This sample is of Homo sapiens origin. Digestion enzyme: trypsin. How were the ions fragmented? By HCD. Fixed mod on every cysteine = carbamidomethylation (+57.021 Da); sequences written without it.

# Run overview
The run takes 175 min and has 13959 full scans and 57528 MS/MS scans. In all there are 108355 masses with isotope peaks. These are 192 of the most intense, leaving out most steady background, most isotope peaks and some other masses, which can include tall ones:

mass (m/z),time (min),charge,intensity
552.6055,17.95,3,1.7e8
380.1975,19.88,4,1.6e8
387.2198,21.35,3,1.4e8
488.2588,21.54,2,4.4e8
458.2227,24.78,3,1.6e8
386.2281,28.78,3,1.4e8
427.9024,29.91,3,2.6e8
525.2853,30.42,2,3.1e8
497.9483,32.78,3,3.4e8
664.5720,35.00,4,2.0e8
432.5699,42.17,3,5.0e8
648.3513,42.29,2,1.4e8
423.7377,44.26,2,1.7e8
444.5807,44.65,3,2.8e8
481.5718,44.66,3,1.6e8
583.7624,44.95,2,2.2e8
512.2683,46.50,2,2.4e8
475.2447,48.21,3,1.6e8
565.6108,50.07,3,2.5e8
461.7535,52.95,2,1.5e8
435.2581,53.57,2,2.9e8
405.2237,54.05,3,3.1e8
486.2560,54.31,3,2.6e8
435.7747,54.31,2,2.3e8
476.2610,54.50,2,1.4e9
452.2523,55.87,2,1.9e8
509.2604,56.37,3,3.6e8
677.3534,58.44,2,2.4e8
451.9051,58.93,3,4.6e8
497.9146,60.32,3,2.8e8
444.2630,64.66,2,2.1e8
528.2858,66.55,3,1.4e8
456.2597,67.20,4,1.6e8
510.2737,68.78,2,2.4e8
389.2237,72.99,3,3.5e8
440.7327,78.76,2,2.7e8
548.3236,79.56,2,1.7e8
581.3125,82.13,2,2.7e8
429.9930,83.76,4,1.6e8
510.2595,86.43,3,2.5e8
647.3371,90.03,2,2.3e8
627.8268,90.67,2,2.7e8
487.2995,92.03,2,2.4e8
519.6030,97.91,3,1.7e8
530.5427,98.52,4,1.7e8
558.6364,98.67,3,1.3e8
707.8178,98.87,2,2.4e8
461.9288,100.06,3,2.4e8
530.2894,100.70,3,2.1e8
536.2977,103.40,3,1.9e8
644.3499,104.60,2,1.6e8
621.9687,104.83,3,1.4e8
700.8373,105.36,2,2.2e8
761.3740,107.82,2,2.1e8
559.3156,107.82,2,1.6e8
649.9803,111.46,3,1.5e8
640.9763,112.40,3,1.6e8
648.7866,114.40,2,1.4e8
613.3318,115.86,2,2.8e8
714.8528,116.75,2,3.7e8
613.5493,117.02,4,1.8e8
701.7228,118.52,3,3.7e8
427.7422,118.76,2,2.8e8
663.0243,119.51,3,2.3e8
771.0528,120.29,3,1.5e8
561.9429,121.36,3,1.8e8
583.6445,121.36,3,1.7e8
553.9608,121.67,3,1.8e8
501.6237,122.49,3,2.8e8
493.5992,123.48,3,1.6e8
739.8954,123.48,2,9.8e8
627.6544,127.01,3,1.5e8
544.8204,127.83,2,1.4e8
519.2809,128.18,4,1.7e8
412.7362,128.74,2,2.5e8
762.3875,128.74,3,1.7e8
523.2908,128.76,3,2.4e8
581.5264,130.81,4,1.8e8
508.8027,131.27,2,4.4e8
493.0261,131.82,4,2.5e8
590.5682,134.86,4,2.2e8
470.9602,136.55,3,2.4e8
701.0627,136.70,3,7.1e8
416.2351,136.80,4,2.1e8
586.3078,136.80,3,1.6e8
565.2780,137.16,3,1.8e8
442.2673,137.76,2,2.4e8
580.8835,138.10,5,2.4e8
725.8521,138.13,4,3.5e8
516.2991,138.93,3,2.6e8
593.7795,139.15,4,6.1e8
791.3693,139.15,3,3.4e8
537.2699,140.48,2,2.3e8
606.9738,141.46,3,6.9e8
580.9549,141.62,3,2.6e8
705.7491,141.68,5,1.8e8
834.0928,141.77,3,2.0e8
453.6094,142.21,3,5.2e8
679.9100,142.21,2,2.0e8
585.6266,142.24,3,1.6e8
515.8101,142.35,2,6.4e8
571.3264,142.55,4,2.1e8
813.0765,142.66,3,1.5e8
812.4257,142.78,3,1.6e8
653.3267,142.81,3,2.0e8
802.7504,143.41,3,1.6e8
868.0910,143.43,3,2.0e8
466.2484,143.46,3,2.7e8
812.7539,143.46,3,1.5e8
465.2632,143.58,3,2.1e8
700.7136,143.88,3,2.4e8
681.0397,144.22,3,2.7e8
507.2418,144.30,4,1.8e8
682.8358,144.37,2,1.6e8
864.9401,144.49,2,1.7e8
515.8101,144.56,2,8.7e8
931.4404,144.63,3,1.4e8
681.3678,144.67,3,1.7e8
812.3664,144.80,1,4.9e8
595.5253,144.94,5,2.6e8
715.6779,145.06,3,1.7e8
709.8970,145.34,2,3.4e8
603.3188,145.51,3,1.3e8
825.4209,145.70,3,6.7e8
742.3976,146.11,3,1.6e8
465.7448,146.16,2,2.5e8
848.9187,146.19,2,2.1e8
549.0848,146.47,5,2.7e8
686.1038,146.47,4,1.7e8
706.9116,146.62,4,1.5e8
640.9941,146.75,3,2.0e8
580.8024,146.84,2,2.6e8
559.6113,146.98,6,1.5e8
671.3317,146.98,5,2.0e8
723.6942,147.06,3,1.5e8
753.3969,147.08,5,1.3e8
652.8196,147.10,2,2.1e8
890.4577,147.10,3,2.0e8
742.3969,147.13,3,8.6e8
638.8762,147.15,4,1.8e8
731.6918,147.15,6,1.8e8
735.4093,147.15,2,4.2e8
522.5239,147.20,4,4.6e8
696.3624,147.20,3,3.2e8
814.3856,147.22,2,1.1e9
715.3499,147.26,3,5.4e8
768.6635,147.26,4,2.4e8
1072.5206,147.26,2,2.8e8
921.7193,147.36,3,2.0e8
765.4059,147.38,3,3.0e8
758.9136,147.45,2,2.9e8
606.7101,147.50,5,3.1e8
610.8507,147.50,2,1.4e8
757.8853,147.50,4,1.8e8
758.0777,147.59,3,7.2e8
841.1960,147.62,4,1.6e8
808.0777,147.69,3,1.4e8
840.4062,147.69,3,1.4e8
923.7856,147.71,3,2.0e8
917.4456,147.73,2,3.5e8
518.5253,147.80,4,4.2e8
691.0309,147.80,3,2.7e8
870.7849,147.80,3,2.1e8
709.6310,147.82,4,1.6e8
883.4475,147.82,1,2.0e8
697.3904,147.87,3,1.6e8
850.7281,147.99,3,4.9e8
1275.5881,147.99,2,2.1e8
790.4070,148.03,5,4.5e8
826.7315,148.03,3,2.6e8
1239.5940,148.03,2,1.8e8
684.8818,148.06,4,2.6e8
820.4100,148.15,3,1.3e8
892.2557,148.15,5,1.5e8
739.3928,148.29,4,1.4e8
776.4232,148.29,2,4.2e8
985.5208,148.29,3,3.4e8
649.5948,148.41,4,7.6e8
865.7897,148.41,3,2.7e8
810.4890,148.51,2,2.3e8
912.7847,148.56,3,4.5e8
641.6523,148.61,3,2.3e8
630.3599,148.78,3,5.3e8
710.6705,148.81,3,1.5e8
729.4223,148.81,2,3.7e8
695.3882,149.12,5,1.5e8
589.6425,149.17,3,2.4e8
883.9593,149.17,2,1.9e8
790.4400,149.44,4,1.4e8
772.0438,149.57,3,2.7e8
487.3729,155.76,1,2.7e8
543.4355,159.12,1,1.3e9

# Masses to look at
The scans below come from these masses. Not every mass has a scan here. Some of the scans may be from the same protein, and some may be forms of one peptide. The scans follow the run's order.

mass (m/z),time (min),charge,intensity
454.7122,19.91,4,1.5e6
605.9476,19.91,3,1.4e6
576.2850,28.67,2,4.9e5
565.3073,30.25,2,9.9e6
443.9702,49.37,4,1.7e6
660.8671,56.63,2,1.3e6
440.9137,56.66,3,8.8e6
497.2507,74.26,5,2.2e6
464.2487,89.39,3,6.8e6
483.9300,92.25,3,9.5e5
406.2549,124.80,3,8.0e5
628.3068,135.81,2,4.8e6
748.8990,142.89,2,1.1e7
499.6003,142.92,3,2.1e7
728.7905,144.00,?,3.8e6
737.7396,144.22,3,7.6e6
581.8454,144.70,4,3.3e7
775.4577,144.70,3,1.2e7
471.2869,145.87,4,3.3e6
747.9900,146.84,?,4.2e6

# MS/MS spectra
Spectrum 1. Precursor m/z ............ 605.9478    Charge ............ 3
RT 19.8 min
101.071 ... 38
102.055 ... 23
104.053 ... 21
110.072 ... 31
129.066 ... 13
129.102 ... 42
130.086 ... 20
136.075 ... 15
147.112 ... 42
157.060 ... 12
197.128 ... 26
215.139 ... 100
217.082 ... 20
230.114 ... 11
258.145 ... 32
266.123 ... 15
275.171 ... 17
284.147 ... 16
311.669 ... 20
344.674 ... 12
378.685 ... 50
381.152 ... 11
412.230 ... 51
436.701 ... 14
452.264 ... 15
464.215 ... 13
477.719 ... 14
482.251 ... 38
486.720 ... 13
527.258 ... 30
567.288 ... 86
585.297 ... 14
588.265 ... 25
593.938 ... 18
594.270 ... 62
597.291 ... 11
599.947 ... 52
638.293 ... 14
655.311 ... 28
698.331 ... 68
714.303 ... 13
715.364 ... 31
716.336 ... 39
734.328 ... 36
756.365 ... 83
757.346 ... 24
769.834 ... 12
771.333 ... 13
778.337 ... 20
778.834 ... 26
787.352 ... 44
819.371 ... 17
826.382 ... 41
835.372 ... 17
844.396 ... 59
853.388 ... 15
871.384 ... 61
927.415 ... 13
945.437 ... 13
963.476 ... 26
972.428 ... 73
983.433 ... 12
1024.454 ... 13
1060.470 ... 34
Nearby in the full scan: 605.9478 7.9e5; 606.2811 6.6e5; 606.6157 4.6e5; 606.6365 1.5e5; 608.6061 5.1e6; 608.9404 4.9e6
Ranked matches:
  ELARDMQTDTQDHQK [0.99]
Source protein: NCK-interacting protein with SH3 domain (NCKIPSD, Q9NZQ3)
Interpreted peaks: 215.139 a2; 567.288 b5-H2O; 756.365 y6; 972.428 y8; 698.331 b6-H2O; 871.384 y7; 844.396 b7; 599.947 prec-H2O+++; 412.230 y3; 378.685 y6++; 787.352 y13++; 147.112 y1; 129.102 y1-H2O; 826.382 b7-H2O; 716.336 b6; 101.071 Q immonium; 1060.470 b9; 258.145 y2-NH3; 110.072 H immonium; 527.258 y4; 655.311 y5; 778.834 y13-NH3++; 102.055 a1; 104.053 M immonium; 217.082 internal TD; 778.337 y13-H2O++; 130.086 y1-NH3; 275.171 y2; 835.372 b14++; 284.147 b5-H2O++; 853.388 y7-H2O; 452.264 b4-H2O; 266.123 internal HQ; 585.297 b5; 638.293 y5-NH3; 477.719 y8-H2O++; 771.333 b13++; 464.215 b8-H2O++; 945.437 b8; 486.720 y8++; 230.114 internal QT; 381.152 internal QDH

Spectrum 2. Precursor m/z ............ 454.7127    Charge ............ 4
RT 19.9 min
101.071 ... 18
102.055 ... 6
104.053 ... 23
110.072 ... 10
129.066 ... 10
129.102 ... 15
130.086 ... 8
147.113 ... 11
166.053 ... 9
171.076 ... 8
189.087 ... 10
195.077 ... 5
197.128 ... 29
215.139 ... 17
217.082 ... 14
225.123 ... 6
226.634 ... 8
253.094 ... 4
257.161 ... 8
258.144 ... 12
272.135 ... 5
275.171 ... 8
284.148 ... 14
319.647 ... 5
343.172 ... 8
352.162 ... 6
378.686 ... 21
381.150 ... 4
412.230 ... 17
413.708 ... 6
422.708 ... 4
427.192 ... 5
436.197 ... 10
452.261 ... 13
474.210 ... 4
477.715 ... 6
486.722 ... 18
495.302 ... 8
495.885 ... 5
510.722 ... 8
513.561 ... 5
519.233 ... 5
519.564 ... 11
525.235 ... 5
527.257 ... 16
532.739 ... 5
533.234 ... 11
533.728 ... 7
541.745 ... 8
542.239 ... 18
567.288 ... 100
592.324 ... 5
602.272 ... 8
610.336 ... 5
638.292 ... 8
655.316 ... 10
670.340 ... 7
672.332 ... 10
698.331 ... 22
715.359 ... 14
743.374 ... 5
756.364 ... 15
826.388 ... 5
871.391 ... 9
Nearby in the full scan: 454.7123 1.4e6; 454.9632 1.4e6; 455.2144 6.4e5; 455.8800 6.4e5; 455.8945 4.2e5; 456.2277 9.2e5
Same neutral mass as scan 1, at another charge and at about the same time. Recurring here: that scan's y2, y3, y4, y5, y6, y6++, y7 and y8++.
Ranked matches:
  ELARDMQTDTQDHQK [0.99]
Source protein: NCK-interacting protein with SH3 domain (NCKIPSD, Q9NZQ3)
Interpreted peaks: 567.288 b5-H2O; 104.053 M immonium; 698.331 b6-H2O; 378.686 y6++; 101.071 Q immonium; 486.722 y8++; 542.239 y9-NH3++; 215.139 a2; 412.230 y3; 527.257 y4; 129.102 y1-H2O; 756.364 y6; 284.148 b5-H2O++; 217.082 internal TD; 452.261 b4-H2O; 258.144 y2-NH3; 147.113 y1; 436.197 y7++; 189.087 internal TD-CO; 110.072 H immonium; 655.316 y5; 871.391 y7; 226.634 b4-H2O++; 257.161 y2-H2O; 130.086 y1-NH3; 343.172 internal ARD; 638.292 y5-NH3; 275.171 y2; 541.745 y9-H2O++; 477.715 y8-H2O++; 102.055 a1; 225.123 b2-H2O; 525.235 y13+++; 427.192 y7-H2O++; 826.388 b7-H2O; 272.135 internal RD; 319.647 y5-NH3++; 474.210 internal ARDM; 253.094 internal DH; 381.150 internal QDH

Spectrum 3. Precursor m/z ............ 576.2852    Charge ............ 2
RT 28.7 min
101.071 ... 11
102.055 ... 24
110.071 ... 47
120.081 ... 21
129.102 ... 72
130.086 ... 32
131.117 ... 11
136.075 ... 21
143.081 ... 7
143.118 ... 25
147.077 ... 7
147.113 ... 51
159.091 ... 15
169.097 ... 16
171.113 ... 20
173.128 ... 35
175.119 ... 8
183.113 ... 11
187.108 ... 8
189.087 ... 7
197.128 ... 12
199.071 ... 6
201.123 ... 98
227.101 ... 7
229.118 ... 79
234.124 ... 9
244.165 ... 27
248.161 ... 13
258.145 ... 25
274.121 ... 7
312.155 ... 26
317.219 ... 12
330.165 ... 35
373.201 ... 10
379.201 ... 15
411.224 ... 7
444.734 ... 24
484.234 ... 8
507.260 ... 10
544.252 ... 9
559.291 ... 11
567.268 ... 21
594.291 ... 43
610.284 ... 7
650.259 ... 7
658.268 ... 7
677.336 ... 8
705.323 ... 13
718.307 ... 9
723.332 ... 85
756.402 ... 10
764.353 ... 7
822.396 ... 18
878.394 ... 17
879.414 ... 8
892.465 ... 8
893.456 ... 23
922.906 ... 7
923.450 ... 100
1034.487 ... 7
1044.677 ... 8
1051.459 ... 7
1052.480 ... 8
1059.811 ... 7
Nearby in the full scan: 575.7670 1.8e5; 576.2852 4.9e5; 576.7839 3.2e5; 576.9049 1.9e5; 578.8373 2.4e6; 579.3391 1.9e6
Ranked matches:
  VETVESGAMTK [0.99]
Source protein: Isocitrate dehydrogenase [NADP], mitochondrial (IDH2, P48735)
Interpreted peaks: 923.450 y9; 201.123 a2; 723.332 y7; 229.118 b2; 129.102 y1-H2O; 147.113 y1; 594.291 y6; 330.165 b3; 130.086 y1-NH3; 312.155 b3-H2O; 102.055 E immonium; 822.396 y8; 379.201 y3; 248.161 y2; 705.323 y7-H2O; 507.260 y5; 1052.480 y10; 1034.487 y10-H2O; 411.224 b4-H2O

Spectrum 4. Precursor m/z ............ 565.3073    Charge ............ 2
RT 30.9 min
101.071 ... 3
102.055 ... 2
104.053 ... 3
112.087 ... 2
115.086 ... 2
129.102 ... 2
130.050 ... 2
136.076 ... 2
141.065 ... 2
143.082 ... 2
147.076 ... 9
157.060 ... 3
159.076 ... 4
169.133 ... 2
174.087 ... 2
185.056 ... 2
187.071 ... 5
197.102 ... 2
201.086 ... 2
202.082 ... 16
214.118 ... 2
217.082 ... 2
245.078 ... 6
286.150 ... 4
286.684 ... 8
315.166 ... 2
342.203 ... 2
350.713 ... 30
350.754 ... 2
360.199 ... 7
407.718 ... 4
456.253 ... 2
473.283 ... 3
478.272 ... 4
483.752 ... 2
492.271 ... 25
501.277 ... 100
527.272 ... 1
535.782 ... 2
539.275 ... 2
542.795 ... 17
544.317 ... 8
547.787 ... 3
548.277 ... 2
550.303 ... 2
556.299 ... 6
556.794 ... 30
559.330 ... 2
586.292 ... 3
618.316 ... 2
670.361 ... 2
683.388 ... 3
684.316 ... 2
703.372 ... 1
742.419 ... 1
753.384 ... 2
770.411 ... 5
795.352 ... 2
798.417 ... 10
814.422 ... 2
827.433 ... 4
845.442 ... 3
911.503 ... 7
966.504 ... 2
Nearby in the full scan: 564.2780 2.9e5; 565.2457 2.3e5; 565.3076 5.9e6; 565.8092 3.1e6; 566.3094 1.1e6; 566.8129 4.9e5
Ranked matches:
  SNLDRALGRQ [0.99]
Source protein: Isocitrate dehydrogenase [NADP], mitochondrial (IDH2, P48735)
Interpreted peaks: 556.794 prec-NH3++; 350.713 y6++; 492.271 b9++; 202.082 b2; 798.417 y7-NH3; 147.076 y1; 544.317 y5; 360.199 y3; 911.503 y8-NH3; 556.299 prec-H2O++; 770.411 b7; 827.433 b8; 286.150 y2-NH3; 473.283 y4; 683.388 y6-NH3; 586.292 b5; 101.071 Q immonium; 966.504 b9-NH3; 315.166 b3; 753.384 b7-NH3; 342.203 y6-NH3++; 130.050 y1-NH3; 174.087 a2; 185.056 b2-NH3; 112.087 R-NH3 immonium; 456.253 y4-NH3; 742.419 a7

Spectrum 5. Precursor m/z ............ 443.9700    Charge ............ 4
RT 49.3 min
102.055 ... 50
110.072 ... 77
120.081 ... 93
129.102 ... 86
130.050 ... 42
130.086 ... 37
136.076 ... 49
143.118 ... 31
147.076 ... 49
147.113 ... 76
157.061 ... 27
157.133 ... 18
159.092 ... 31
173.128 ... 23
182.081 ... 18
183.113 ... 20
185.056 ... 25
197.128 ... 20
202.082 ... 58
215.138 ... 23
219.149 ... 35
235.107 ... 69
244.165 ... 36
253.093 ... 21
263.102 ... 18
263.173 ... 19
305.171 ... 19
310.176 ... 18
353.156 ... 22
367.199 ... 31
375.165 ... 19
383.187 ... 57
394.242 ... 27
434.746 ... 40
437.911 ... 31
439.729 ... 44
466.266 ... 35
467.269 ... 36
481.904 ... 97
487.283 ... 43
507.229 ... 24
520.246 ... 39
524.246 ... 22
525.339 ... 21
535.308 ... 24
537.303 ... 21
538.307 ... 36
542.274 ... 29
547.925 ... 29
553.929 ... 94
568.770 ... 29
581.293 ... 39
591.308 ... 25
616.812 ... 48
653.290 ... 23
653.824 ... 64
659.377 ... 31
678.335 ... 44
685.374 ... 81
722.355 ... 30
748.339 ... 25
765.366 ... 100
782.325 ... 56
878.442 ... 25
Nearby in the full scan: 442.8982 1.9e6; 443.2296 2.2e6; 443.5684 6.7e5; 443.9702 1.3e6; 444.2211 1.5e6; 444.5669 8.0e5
Ranked matches:
  LTDHGLEEISSCRQK [0.99]
Source protein: STAM-binding protein (STAMBP, O95630)
Interpreted peaks: 765.366 y6; 481.904 y12+++; 553.929 y14+++; 129.102 y1-H2O; 110.072 H immonium; 147.113 y1; 653.824 y11++; 383.187 y6++; 102.055 E immonium; 678.335 y5; 439.729 y7++; 520.246 y13+++; 130.086 y1-NH3; 722.355 y12++; 568.770 y9++; 591.308 y4; 748.339 y6-NH3; 878.442 y7; 215.138 b2; 524.246 b5; 197.128 b2-H2O

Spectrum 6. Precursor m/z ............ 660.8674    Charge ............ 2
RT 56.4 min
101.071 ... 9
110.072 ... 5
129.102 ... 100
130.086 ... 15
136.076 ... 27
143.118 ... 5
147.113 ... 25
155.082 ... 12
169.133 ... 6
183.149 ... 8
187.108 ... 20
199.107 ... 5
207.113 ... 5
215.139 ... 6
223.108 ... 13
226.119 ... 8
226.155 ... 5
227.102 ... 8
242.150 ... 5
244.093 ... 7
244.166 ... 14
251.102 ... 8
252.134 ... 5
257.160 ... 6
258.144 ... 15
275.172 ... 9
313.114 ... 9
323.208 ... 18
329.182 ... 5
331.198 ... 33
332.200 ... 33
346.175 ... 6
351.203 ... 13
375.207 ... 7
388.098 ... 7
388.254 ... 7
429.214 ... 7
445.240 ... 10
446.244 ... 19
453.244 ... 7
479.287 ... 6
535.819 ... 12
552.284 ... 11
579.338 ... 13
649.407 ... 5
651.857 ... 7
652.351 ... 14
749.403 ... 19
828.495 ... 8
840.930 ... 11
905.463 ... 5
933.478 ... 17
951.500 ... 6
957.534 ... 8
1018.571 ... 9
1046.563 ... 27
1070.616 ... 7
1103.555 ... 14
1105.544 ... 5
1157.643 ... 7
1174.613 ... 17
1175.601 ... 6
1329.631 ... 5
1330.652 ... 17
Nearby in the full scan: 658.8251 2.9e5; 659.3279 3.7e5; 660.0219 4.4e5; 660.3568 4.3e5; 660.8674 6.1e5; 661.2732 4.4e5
Ranked matches:
  YSLEQRGVLQK [0.99]
Source protein: NCK-interacting protein with SH3 domain (NCKIPSD, Q9NZQ3)
Interpreted peaks: 129.102 y1-H2O; 1046.563 b9; 136.076 Y immonium; 147.113 y1; 1174.613 b10; 933.478 b8; 258.144 y2-NH3; 130.086 y1-NH3; 652.351 prec-NH3++; 579.338 y10++; 223.108 a2; 535.819 y9++; 1018.571 a9; 275.172 y2; 101.071 Q immonium; 828.495 y7; 957.534 y8; 251.102 b2; 1070.616 y9; 388.254 y3; 651.857 prec-H2O++; 1157.643 y10; 257.160 y2-H2O; 346.175 b3-H2O

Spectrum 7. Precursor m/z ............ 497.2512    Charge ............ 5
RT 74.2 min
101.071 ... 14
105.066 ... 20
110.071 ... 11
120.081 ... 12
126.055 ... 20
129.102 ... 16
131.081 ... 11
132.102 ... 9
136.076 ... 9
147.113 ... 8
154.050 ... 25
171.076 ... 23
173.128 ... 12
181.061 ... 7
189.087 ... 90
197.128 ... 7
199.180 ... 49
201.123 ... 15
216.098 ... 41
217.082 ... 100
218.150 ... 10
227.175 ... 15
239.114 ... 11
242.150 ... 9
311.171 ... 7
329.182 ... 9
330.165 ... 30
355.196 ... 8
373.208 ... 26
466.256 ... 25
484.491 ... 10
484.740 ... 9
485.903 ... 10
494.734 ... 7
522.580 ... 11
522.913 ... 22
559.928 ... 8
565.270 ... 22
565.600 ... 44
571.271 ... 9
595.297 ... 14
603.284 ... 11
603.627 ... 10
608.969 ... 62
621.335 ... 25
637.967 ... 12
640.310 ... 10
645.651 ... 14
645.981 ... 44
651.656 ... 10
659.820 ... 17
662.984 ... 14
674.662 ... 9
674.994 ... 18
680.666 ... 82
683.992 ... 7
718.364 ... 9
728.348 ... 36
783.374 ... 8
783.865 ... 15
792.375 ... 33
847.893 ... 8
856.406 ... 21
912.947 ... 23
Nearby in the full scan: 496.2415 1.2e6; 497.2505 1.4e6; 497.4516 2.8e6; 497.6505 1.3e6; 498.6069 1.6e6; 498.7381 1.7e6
Ranked matches:
  SELLSQLQQHEEESRAQRDAK [0.99]
Source protein: Small ribosomal subunit protein mS31 (MRPS31, Q92665)
Interpreted peaks: 217.082 b2; 189.087 a2; 680.666 y17+++; 608.969 y15+++; 199.180 internal LL-CO; 216.098 internal SQ; 728.348 y12++; 792.375 y13++; 330.165 b3; 466.256 y8++; 912.947 y15++; 856.406 y14++; 659.820 y11++; 129.102 y1-H2O; 227.175 internal LL; 201.123 y2-NH3; 783.865 y13-NH3++; 101.071 Q immonium; 595.297 y10++; 110.071 H immonium; 218.150 y2; 651.656 y16+++; 485.903 y12+++; 242.150 internal QL; 718.364 y18+++; 329.182 internal LSQ; 571.271 y14+++; 147.113 y1; 847.893 y14-NH3++; 783.374 y13-H2O++; 311.171 y8+++

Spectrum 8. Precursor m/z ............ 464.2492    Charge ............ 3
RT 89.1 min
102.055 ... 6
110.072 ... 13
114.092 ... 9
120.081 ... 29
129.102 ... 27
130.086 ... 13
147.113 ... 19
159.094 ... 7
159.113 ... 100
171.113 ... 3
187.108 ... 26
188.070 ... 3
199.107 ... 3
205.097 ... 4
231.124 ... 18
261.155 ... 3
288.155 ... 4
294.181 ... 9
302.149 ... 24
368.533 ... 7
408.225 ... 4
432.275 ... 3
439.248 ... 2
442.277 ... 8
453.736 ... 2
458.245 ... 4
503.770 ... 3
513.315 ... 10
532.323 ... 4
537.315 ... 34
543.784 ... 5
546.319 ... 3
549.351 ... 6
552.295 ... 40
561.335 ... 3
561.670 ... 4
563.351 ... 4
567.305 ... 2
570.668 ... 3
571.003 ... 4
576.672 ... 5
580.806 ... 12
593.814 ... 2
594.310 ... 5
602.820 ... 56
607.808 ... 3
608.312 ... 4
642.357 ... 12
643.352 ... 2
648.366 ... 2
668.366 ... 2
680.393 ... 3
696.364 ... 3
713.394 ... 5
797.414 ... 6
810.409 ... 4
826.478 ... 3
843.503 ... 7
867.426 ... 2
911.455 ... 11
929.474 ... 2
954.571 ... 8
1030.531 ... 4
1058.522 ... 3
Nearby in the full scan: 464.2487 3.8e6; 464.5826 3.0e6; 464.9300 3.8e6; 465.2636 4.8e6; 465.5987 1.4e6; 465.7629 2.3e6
Ranked matches:
  SVTPERIAENFK [0.99]
Source protein: Aldo-keto reductase family 1 member B1 (AKR1B1, P15121)
Interpreted peaks: 159.113 a2; 602.820 y10++; 552.295 y9++; 120.081 F immonium; 129.102 y1-H2O; 187.108 b2; 147.113 y1; 130.086 y1-NH3; 294.181 y2; 368.533 y9+++; 102.055 E immonium; 594.310 y10-NH3++; 543.784 y9-NH3++; 408.225 y3; 288.155 b3; 458.245 prec-H2O+++; 171.113 internal TP-CO; 503.770 y8++; 199.107 internal TP; 696.364 internal PERIAE; 593.814 y10-H2O++; 643.352 y11-H2O++; 439.248 y7++

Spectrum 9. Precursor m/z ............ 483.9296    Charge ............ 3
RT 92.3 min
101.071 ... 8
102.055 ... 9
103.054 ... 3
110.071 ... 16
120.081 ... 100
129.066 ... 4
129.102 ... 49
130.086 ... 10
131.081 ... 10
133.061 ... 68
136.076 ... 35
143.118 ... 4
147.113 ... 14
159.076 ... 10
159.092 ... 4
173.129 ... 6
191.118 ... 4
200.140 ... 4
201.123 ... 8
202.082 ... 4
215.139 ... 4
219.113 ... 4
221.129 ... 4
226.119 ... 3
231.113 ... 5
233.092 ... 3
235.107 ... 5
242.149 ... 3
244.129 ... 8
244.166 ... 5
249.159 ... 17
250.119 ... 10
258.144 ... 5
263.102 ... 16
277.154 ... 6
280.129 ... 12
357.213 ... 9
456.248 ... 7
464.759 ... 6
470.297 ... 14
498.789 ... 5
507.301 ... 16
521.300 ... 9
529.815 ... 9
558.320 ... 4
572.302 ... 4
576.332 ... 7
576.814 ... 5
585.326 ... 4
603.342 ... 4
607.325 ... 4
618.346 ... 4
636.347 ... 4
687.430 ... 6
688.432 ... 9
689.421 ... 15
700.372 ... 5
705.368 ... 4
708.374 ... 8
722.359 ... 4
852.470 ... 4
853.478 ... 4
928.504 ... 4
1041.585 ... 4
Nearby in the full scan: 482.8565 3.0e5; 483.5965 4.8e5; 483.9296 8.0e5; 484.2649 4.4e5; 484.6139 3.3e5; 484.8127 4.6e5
Ranked matches:
  KDILKESNIQFN via the M+1 peak [0.99]
Source protein: Small ribosomal subunit protein mS31 (MRPS31, Q92665)
Interpreted peaks: 120.081 F immonium; 133.061 y1; 263.102 y2-NH3; 470.297 b4; 280.129 y2; 357.213 b3; 102.055 E immonium; 521.300 b9++; 244.129 b2; 101.071 Q immonium; 456.248 b8-NH3++; 464.759 b8++; 576.814 b10-NH3++; 258.144 internal KE; 928.504 b8; 1041.585 b9; 202.082 internal SN; 585.326 b10++; 242.149 internal IQ; 226.119 b2-H2O

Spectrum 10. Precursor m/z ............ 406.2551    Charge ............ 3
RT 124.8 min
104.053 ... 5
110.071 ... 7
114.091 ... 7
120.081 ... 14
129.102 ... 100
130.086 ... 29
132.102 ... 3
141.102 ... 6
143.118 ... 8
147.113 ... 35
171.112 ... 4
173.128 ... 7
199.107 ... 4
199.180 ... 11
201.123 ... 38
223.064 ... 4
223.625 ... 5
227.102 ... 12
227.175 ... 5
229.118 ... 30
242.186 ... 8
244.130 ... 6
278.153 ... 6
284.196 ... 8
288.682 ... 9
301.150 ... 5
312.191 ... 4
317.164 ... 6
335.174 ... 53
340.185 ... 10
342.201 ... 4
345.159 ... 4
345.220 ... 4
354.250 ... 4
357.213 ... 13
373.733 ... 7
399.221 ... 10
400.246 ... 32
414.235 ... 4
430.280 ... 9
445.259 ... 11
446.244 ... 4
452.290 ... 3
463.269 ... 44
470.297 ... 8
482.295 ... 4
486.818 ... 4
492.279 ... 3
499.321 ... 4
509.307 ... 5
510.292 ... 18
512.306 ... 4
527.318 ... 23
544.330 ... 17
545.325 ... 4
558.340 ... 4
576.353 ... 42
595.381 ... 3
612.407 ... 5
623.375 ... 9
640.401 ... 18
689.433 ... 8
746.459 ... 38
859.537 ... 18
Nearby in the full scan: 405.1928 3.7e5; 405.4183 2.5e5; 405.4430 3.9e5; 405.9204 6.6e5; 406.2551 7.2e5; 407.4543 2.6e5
Ranked matches:
  KDLLGIIKGMK via the M+1 peak [0.99]
Source protein: Small ribosomal subunit protein mS31 (MRPS31, Q92665)
Interpreted peaks: 129.102 y1-H2O; 335.174 y3; 463.269 y4; 576.353 y5; 746.459 y7; 201.123 internal DL-CO; 147.113 y1; 400.246 prec-NH3+++; 229.118 internal DL; 130.086 y1-NH3; 527.318 b5; 640.401 b6; 859.537 y8; 510.292 b5-NH3; 544.330 y10++; 357.213 b3; 227.102 b2-NH3; 445.259 y4-H2O; 199.180 internal LL-CO; 340.185 b3-NH3; 399.221 internal DLLG; 623.375 b6-NH3; 288.682 y5++; 242.186 internal IK; 284.196 internal LLG; 689.433 y6; 143.118 internal LG-CO; 470.297 b4; 373.733 y7++; 244.130 b2; 278.153 y2; 317.164 y3-H2O; 612.407 a6; 223.625 y4-NH3++; 227.175 internal LL; 104.053 M immonium; 509.307 b5-H2O; 171.112 internal LG; 486.818 y9++; 312.191 b6-NH3++; 342.201 internal DLL; 499.321 a5; 446.244 y4-NH3; 345.220 y6++; 452.290 b4-H2O

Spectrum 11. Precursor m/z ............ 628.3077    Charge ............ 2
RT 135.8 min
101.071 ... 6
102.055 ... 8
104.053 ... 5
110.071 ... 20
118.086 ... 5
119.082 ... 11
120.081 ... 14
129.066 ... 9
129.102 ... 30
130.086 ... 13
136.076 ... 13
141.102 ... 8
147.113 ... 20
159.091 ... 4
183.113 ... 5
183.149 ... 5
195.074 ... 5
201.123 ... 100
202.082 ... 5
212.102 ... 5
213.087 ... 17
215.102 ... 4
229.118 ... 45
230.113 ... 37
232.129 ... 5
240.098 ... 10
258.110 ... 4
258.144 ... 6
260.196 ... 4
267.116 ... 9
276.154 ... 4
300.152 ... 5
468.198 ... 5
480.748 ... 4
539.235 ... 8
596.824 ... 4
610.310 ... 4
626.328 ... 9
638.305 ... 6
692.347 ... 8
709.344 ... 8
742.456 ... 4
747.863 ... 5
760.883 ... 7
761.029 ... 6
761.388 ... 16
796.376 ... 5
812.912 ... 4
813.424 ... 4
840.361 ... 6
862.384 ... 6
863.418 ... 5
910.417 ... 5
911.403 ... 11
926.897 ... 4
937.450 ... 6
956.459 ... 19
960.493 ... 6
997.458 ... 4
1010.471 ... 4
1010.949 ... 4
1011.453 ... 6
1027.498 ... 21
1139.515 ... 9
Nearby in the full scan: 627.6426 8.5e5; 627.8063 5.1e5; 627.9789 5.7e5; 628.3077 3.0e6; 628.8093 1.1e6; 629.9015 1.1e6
Ranked matches:
  DLAGCIHGLSNV [0.99]
Source protein: Isocitrate dehydrogenase [NADP], mitochondrial (IDH2, P48735)
Interpreted peaks: 201.123 a2; 229.118 b2; 1027.498 y10; 110.071 H immonium; 956.459 y9; 626.328 y6; 937.450 b9; 258.144 internal GLS; 300.152 b3; 232.129 y2; 118.086 y1; 215.102 y2-NH3; 1010.471 y10-NH3

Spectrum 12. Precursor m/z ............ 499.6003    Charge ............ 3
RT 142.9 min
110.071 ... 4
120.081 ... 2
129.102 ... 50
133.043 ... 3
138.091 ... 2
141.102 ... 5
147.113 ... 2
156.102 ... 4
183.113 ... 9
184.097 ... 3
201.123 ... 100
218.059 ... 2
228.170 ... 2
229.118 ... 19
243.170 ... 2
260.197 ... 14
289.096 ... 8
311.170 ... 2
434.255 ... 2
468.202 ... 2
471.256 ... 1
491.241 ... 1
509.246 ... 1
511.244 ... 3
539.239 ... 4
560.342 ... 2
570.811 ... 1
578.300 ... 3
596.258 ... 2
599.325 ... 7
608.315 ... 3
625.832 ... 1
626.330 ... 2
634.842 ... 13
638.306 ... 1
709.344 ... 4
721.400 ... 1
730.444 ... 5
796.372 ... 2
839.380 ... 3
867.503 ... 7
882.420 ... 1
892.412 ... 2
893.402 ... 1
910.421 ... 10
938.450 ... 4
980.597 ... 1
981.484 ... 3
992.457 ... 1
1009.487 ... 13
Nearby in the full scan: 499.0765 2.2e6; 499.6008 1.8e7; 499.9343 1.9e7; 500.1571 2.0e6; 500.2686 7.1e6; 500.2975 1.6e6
Ranked matches:
  DLAGCIHGLSNVKL [0.99]
Source protein: Isocitrate dehydrogenase [NADP], mitochondrial (IDH2, P48735)
Interpreted peaks: 201.123 a2; 229.118 b2; 260.197 y2; 634.842 y12++; 289.096 internal AGC; 599.325 y11++; 867.503 y8; 730.444 y7; 110.071 H immonium; 133.043 C(cam) immonium; 218.059 internal GC; 243.170 y2-NH3; 434.255 y8++; 626.330 y12-NH3++; 228.170 internal VK; 468.202 internal GCIH; 560.342 y5; 570.811 y10++; 625.832 y12-H2O++

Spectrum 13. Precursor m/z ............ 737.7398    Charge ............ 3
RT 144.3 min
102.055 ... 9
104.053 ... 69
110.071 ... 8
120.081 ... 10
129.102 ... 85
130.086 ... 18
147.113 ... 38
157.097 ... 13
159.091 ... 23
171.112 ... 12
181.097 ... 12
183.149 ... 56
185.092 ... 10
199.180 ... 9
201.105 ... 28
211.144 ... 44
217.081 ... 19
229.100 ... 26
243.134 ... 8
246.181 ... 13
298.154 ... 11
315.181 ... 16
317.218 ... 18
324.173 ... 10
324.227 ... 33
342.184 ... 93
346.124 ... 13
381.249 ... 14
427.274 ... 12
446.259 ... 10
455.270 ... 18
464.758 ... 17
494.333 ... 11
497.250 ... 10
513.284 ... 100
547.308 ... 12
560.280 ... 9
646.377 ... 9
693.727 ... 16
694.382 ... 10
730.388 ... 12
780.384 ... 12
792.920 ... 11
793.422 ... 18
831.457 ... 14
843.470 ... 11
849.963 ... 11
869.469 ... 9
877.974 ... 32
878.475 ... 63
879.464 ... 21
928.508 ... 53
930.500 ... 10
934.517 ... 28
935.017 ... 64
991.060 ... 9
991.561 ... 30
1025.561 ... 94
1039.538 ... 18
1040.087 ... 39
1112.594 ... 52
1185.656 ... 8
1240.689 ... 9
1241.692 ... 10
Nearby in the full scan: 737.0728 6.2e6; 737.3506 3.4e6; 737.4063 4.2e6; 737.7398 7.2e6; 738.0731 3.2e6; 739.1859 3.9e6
Ranked matches:
  MPILGLGTWKSPPGQVTEAVK via the M+2 peak [0.99]
Source protein: Aldo-keto reductase family 1 member B1 (AKR1B1, P15121)
Interpreted peaks: 513.284 y10++; 1025.561 y10; 342.184 b3; 129.102 y1-H2O; 104.053 M immonium; 935.017 y18++ 13C; 878.475 y17++ 13C; 183.149 internal PI-CO; 928.508 y9; 1112.594 y11; 211.144 internal PI; 147.113 y1; 324.227 internal PIL; 877.974 y17++; 991.561 y19++ 13C; 934.517 y18++; 201.105 a2; 229.100 b2; 159.091 W immonium; 793.422 y15++ 13C; 130.086 y1-NH3; 317.218 y3; 455.270 b4; 464.758 y9++; 315.181 y6-NH3++; 831.457 y8; 381.249 internal PILG; 157.097 internal SP-CO; 246.181 y2; 547.308 y5; 171.112 internal LG; 427.274 a4; 792.920 y15++; 494.333 internal PILGL; 1241.692 y12 13C; 446.259 y4; 185.092 internal SP; 324.173 b3-H2O; 1240.689 y12; 102.055 E immonium; 646.377 y6; 869.469 y17-NH3++; 991.060 y19++

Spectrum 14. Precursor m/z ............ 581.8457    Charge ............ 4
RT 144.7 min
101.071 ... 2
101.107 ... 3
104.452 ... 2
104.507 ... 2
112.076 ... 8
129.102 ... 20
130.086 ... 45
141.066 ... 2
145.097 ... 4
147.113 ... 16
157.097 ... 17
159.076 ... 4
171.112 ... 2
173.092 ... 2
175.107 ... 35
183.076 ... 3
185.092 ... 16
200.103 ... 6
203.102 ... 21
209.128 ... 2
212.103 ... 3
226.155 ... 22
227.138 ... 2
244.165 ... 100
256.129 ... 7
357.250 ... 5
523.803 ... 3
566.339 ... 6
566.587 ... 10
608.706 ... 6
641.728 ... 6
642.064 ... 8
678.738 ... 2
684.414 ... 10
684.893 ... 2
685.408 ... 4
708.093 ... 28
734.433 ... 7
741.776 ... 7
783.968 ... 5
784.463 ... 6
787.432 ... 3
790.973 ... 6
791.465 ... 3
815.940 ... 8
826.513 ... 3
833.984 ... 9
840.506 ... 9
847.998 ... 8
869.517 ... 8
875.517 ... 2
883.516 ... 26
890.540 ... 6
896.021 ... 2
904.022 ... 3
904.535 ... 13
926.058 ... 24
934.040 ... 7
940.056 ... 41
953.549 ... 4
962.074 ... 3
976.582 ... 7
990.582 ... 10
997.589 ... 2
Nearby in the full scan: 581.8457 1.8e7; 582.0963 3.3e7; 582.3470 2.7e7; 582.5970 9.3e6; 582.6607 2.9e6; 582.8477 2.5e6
Ranked matches:
  TTAQVLIRFPMQRNLVVIPK [0.90]
Source protein: Aldo-keto reductase family 1 member B1 (AKR1B1, P15121)
Interpreted peaks: 244.165 y2; 130.086 y1-NH3; 175.107 a2; 708.093 y18+++; 226.155 y2-H2O; 203.102 b2; 129.102 y1-H2O; 185.092 b2-H2O; 147.113 y1; 684.414 y17+++; 642.064 y16+++ 13C; 256.129 b3-H2O; 741.776 y19+++; 200.103 internal AQ; 641.728 y16+++; 608.706 y15+++; 357.250 y3; 145.097 internal TA-CO; 101.107 K immonium; 173.092 internal TA; 227.138 y2-NH3; 101.071 Q immonium

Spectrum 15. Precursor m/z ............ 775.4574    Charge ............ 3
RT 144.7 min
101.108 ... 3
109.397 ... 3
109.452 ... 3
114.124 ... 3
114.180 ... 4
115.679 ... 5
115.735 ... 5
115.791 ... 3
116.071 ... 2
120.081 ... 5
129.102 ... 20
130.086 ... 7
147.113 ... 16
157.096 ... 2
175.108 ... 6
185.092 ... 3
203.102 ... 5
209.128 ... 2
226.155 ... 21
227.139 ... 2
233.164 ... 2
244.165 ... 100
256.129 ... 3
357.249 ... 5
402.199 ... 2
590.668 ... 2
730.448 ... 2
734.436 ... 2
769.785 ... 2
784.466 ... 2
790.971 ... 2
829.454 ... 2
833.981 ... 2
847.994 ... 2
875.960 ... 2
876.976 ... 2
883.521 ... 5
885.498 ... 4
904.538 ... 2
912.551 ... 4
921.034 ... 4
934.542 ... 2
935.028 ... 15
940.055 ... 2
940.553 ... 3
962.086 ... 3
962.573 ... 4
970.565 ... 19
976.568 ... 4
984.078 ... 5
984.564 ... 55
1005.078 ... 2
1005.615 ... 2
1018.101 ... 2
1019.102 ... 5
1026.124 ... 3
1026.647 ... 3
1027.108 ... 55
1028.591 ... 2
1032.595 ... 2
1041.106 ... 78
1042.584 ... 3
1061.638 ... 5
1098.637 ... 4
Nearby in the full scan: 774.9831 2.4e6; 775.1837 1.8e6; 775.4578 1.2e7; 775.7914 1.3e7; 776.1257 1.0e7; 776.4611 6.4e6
The same neutral mass as scan 14, in a different charge state and at about the same time. Shared peaks include scan 14's b2, y1, y2 and y3.
Ranked matches:
  TTAQVLIRFPMQRNLVVIPK [0.99]
Source protein: Aldo-keto reductase family 1 member B1 (AKR1B1, P15121)
Interpreted peaks: 244.165 y2; 1041.106 b18++; 984.564 b17++; 226.155 y2-H2O; 129.102 y1-H2O; 147.113 y1; 935.028 b16++; 130.086 y1-NH3; 175.108 a2; 357.249 y3; 203.102 b2; 120.081 F immonium; 1061.638 y18++; 885.498 b15++; 912.551 y15++; 962.086 y16++; 256.129 b3-H2O; 185.092 b2-H2O; 1026.124 y17++; 101.108 K immonium; 227.139 y2-NH3; 402.199 b4; 1032.595 b18-NH3++; 769.785 prec-NH3+++; 876.976 b15-NH3++

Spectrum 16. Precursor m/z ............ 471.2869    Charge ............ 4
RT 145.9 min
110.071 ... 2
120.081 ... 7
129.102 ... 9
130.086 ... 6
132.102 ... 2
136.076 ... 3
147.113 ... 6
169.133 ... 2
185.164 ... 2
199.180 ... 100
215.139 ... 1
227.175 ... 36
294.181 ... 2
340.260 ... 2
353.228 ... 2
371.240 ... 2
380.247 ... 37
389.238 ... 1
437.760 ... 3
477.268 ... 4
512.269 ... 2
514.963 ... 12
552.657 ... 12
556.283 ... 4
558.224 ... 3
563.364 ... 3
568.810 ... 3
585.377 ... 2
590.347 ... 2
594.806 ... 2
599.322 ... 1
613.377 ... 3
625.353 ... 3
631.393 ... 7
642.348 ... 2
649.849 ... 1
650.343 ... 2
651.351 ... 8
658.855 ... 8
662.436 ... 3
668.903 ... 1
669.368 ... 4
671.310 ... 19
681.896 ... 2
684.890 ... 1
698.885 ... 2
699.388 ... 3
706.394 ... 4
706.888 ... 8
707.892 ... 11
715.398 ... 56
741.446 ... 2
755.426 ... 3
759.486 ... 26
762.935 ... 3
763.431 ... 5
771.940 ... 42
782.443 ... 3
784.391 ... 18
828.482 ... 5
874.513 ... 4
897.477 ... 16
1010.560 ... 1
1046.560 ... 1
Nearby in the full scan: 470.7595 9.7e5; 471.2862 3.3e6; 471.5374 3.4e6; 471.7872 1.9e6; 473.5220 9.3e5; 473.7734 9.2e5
Ranked matches:
  LLLLLNRGDDPVRIFK [0.99]
Source protein: NCK-interacting protein with SH3 domain (NCKIPSD, Q9NZQ3)
Interpreted peaks: 199.180 a2; 715.398 y12++; 771.940 y13++; 380.247 y6++; 227.175 b2; 759.486 y6; 514.963 y13+++; 552.657 y14+++; 129.102 y1-H2O; 658.855 y11++; 706.888 y12-NH3++; 120.081 F immonium; 147.113 y1; 130.086 y1-NH3; 828.482 y14++; 763.431 y13-NH3++; 477.268 y12+++; 706.394 y12-H2O++; 874.513 y7; 613.377 internal PVRIF; 762.935 y13-H2O++; 662.436 y5; 437.760 y7++; 563.364 y4; 340.260 b3; 650.343 y11-NH3++; 590.347 y15+++; 353.228 internal PVR; 294.181 y2; 1046.560 y9; 649.849 y11-H2O++

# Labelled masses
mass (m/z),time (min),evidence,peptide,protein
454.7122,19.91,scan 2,ELARDMQTDTQDHQK,NCKIPSD
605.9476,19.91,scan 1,ELARDMQTDTQDHQK,NCKIPSD
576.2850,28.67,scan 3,VETVESGAMTK,IDH2
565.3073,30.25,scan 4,SNLDRALGRQ,IDH2
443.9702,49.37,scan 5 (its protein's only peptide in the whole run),LTDHGLEEISSCRQK,STAMBP (rests on one peptide)
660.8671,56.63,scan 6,YSLEQRGVLQK,NCKIPSD
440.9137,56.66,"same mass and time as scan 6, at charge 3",YSLEQRGVLQK,NCKIPSD
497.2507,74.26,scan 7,SELLSQLQQHEEESRAQRDAK,MRPS31
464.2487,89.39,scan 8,SVTPERIAENFK,AKR1B1
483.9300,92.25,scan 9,KDILKESNIQFN via the M+1 peak,MRPS31
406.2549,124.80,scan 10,KDLLGIIKGMK via the M+1 peak,MRPS31
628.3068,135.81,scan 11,DLAGCIHGLSNV,IDH2
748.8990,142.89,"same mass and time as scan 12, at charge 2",DLAGCIHGLSNVKL,IDH2
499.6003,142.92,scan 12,DLAGCIHGLSNVKL,IDH2
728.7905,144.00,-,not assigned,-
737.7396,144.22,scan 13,MPILGLGTWKSPPGQVTEAVK via the M+2 peak,AKR1B1
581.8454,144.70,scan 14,TTAQVLIRFPMQRNLVVIPK,AKR1B1
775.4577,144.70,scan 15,TTAQVLIRFPMQRNLVVIPK,AKR1B1
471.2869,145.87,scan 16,LLLLLNRGDDPVRIFK,NCKIPSD
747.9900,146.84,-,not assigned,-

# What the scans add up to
- Scans 1, 2, 6 and 16: 3 peptides of NCK-interacting protein with SH3 domain (NCKIPSD, Q9NZQ3). These scans cover residues 85-95, 486-500 and 590-605 of its 722 residues.
- Scans 3, 4, 11 and 12: 4 peptides of Isocitrate dehydrogenase [NADP], mitochondrial (IDH2, P48735). These scans cover residues 403-427 and 443-452 of its 452 residues.
- Scans 7, 9 and 10: 3 peptides of Small ribosomal subunit protein mS31 (MRPS31, Q92665). These scans cover residues 97-107, 175-195 and 384-395 of its 395 residues.
- Scans 8, 13, 14 and 15: 3 peptides of Aldo-keto reductase family 1 member B1 (AKR1B1, P15121). These scans cover residues 13-33 and 244-275 of its 316 residues.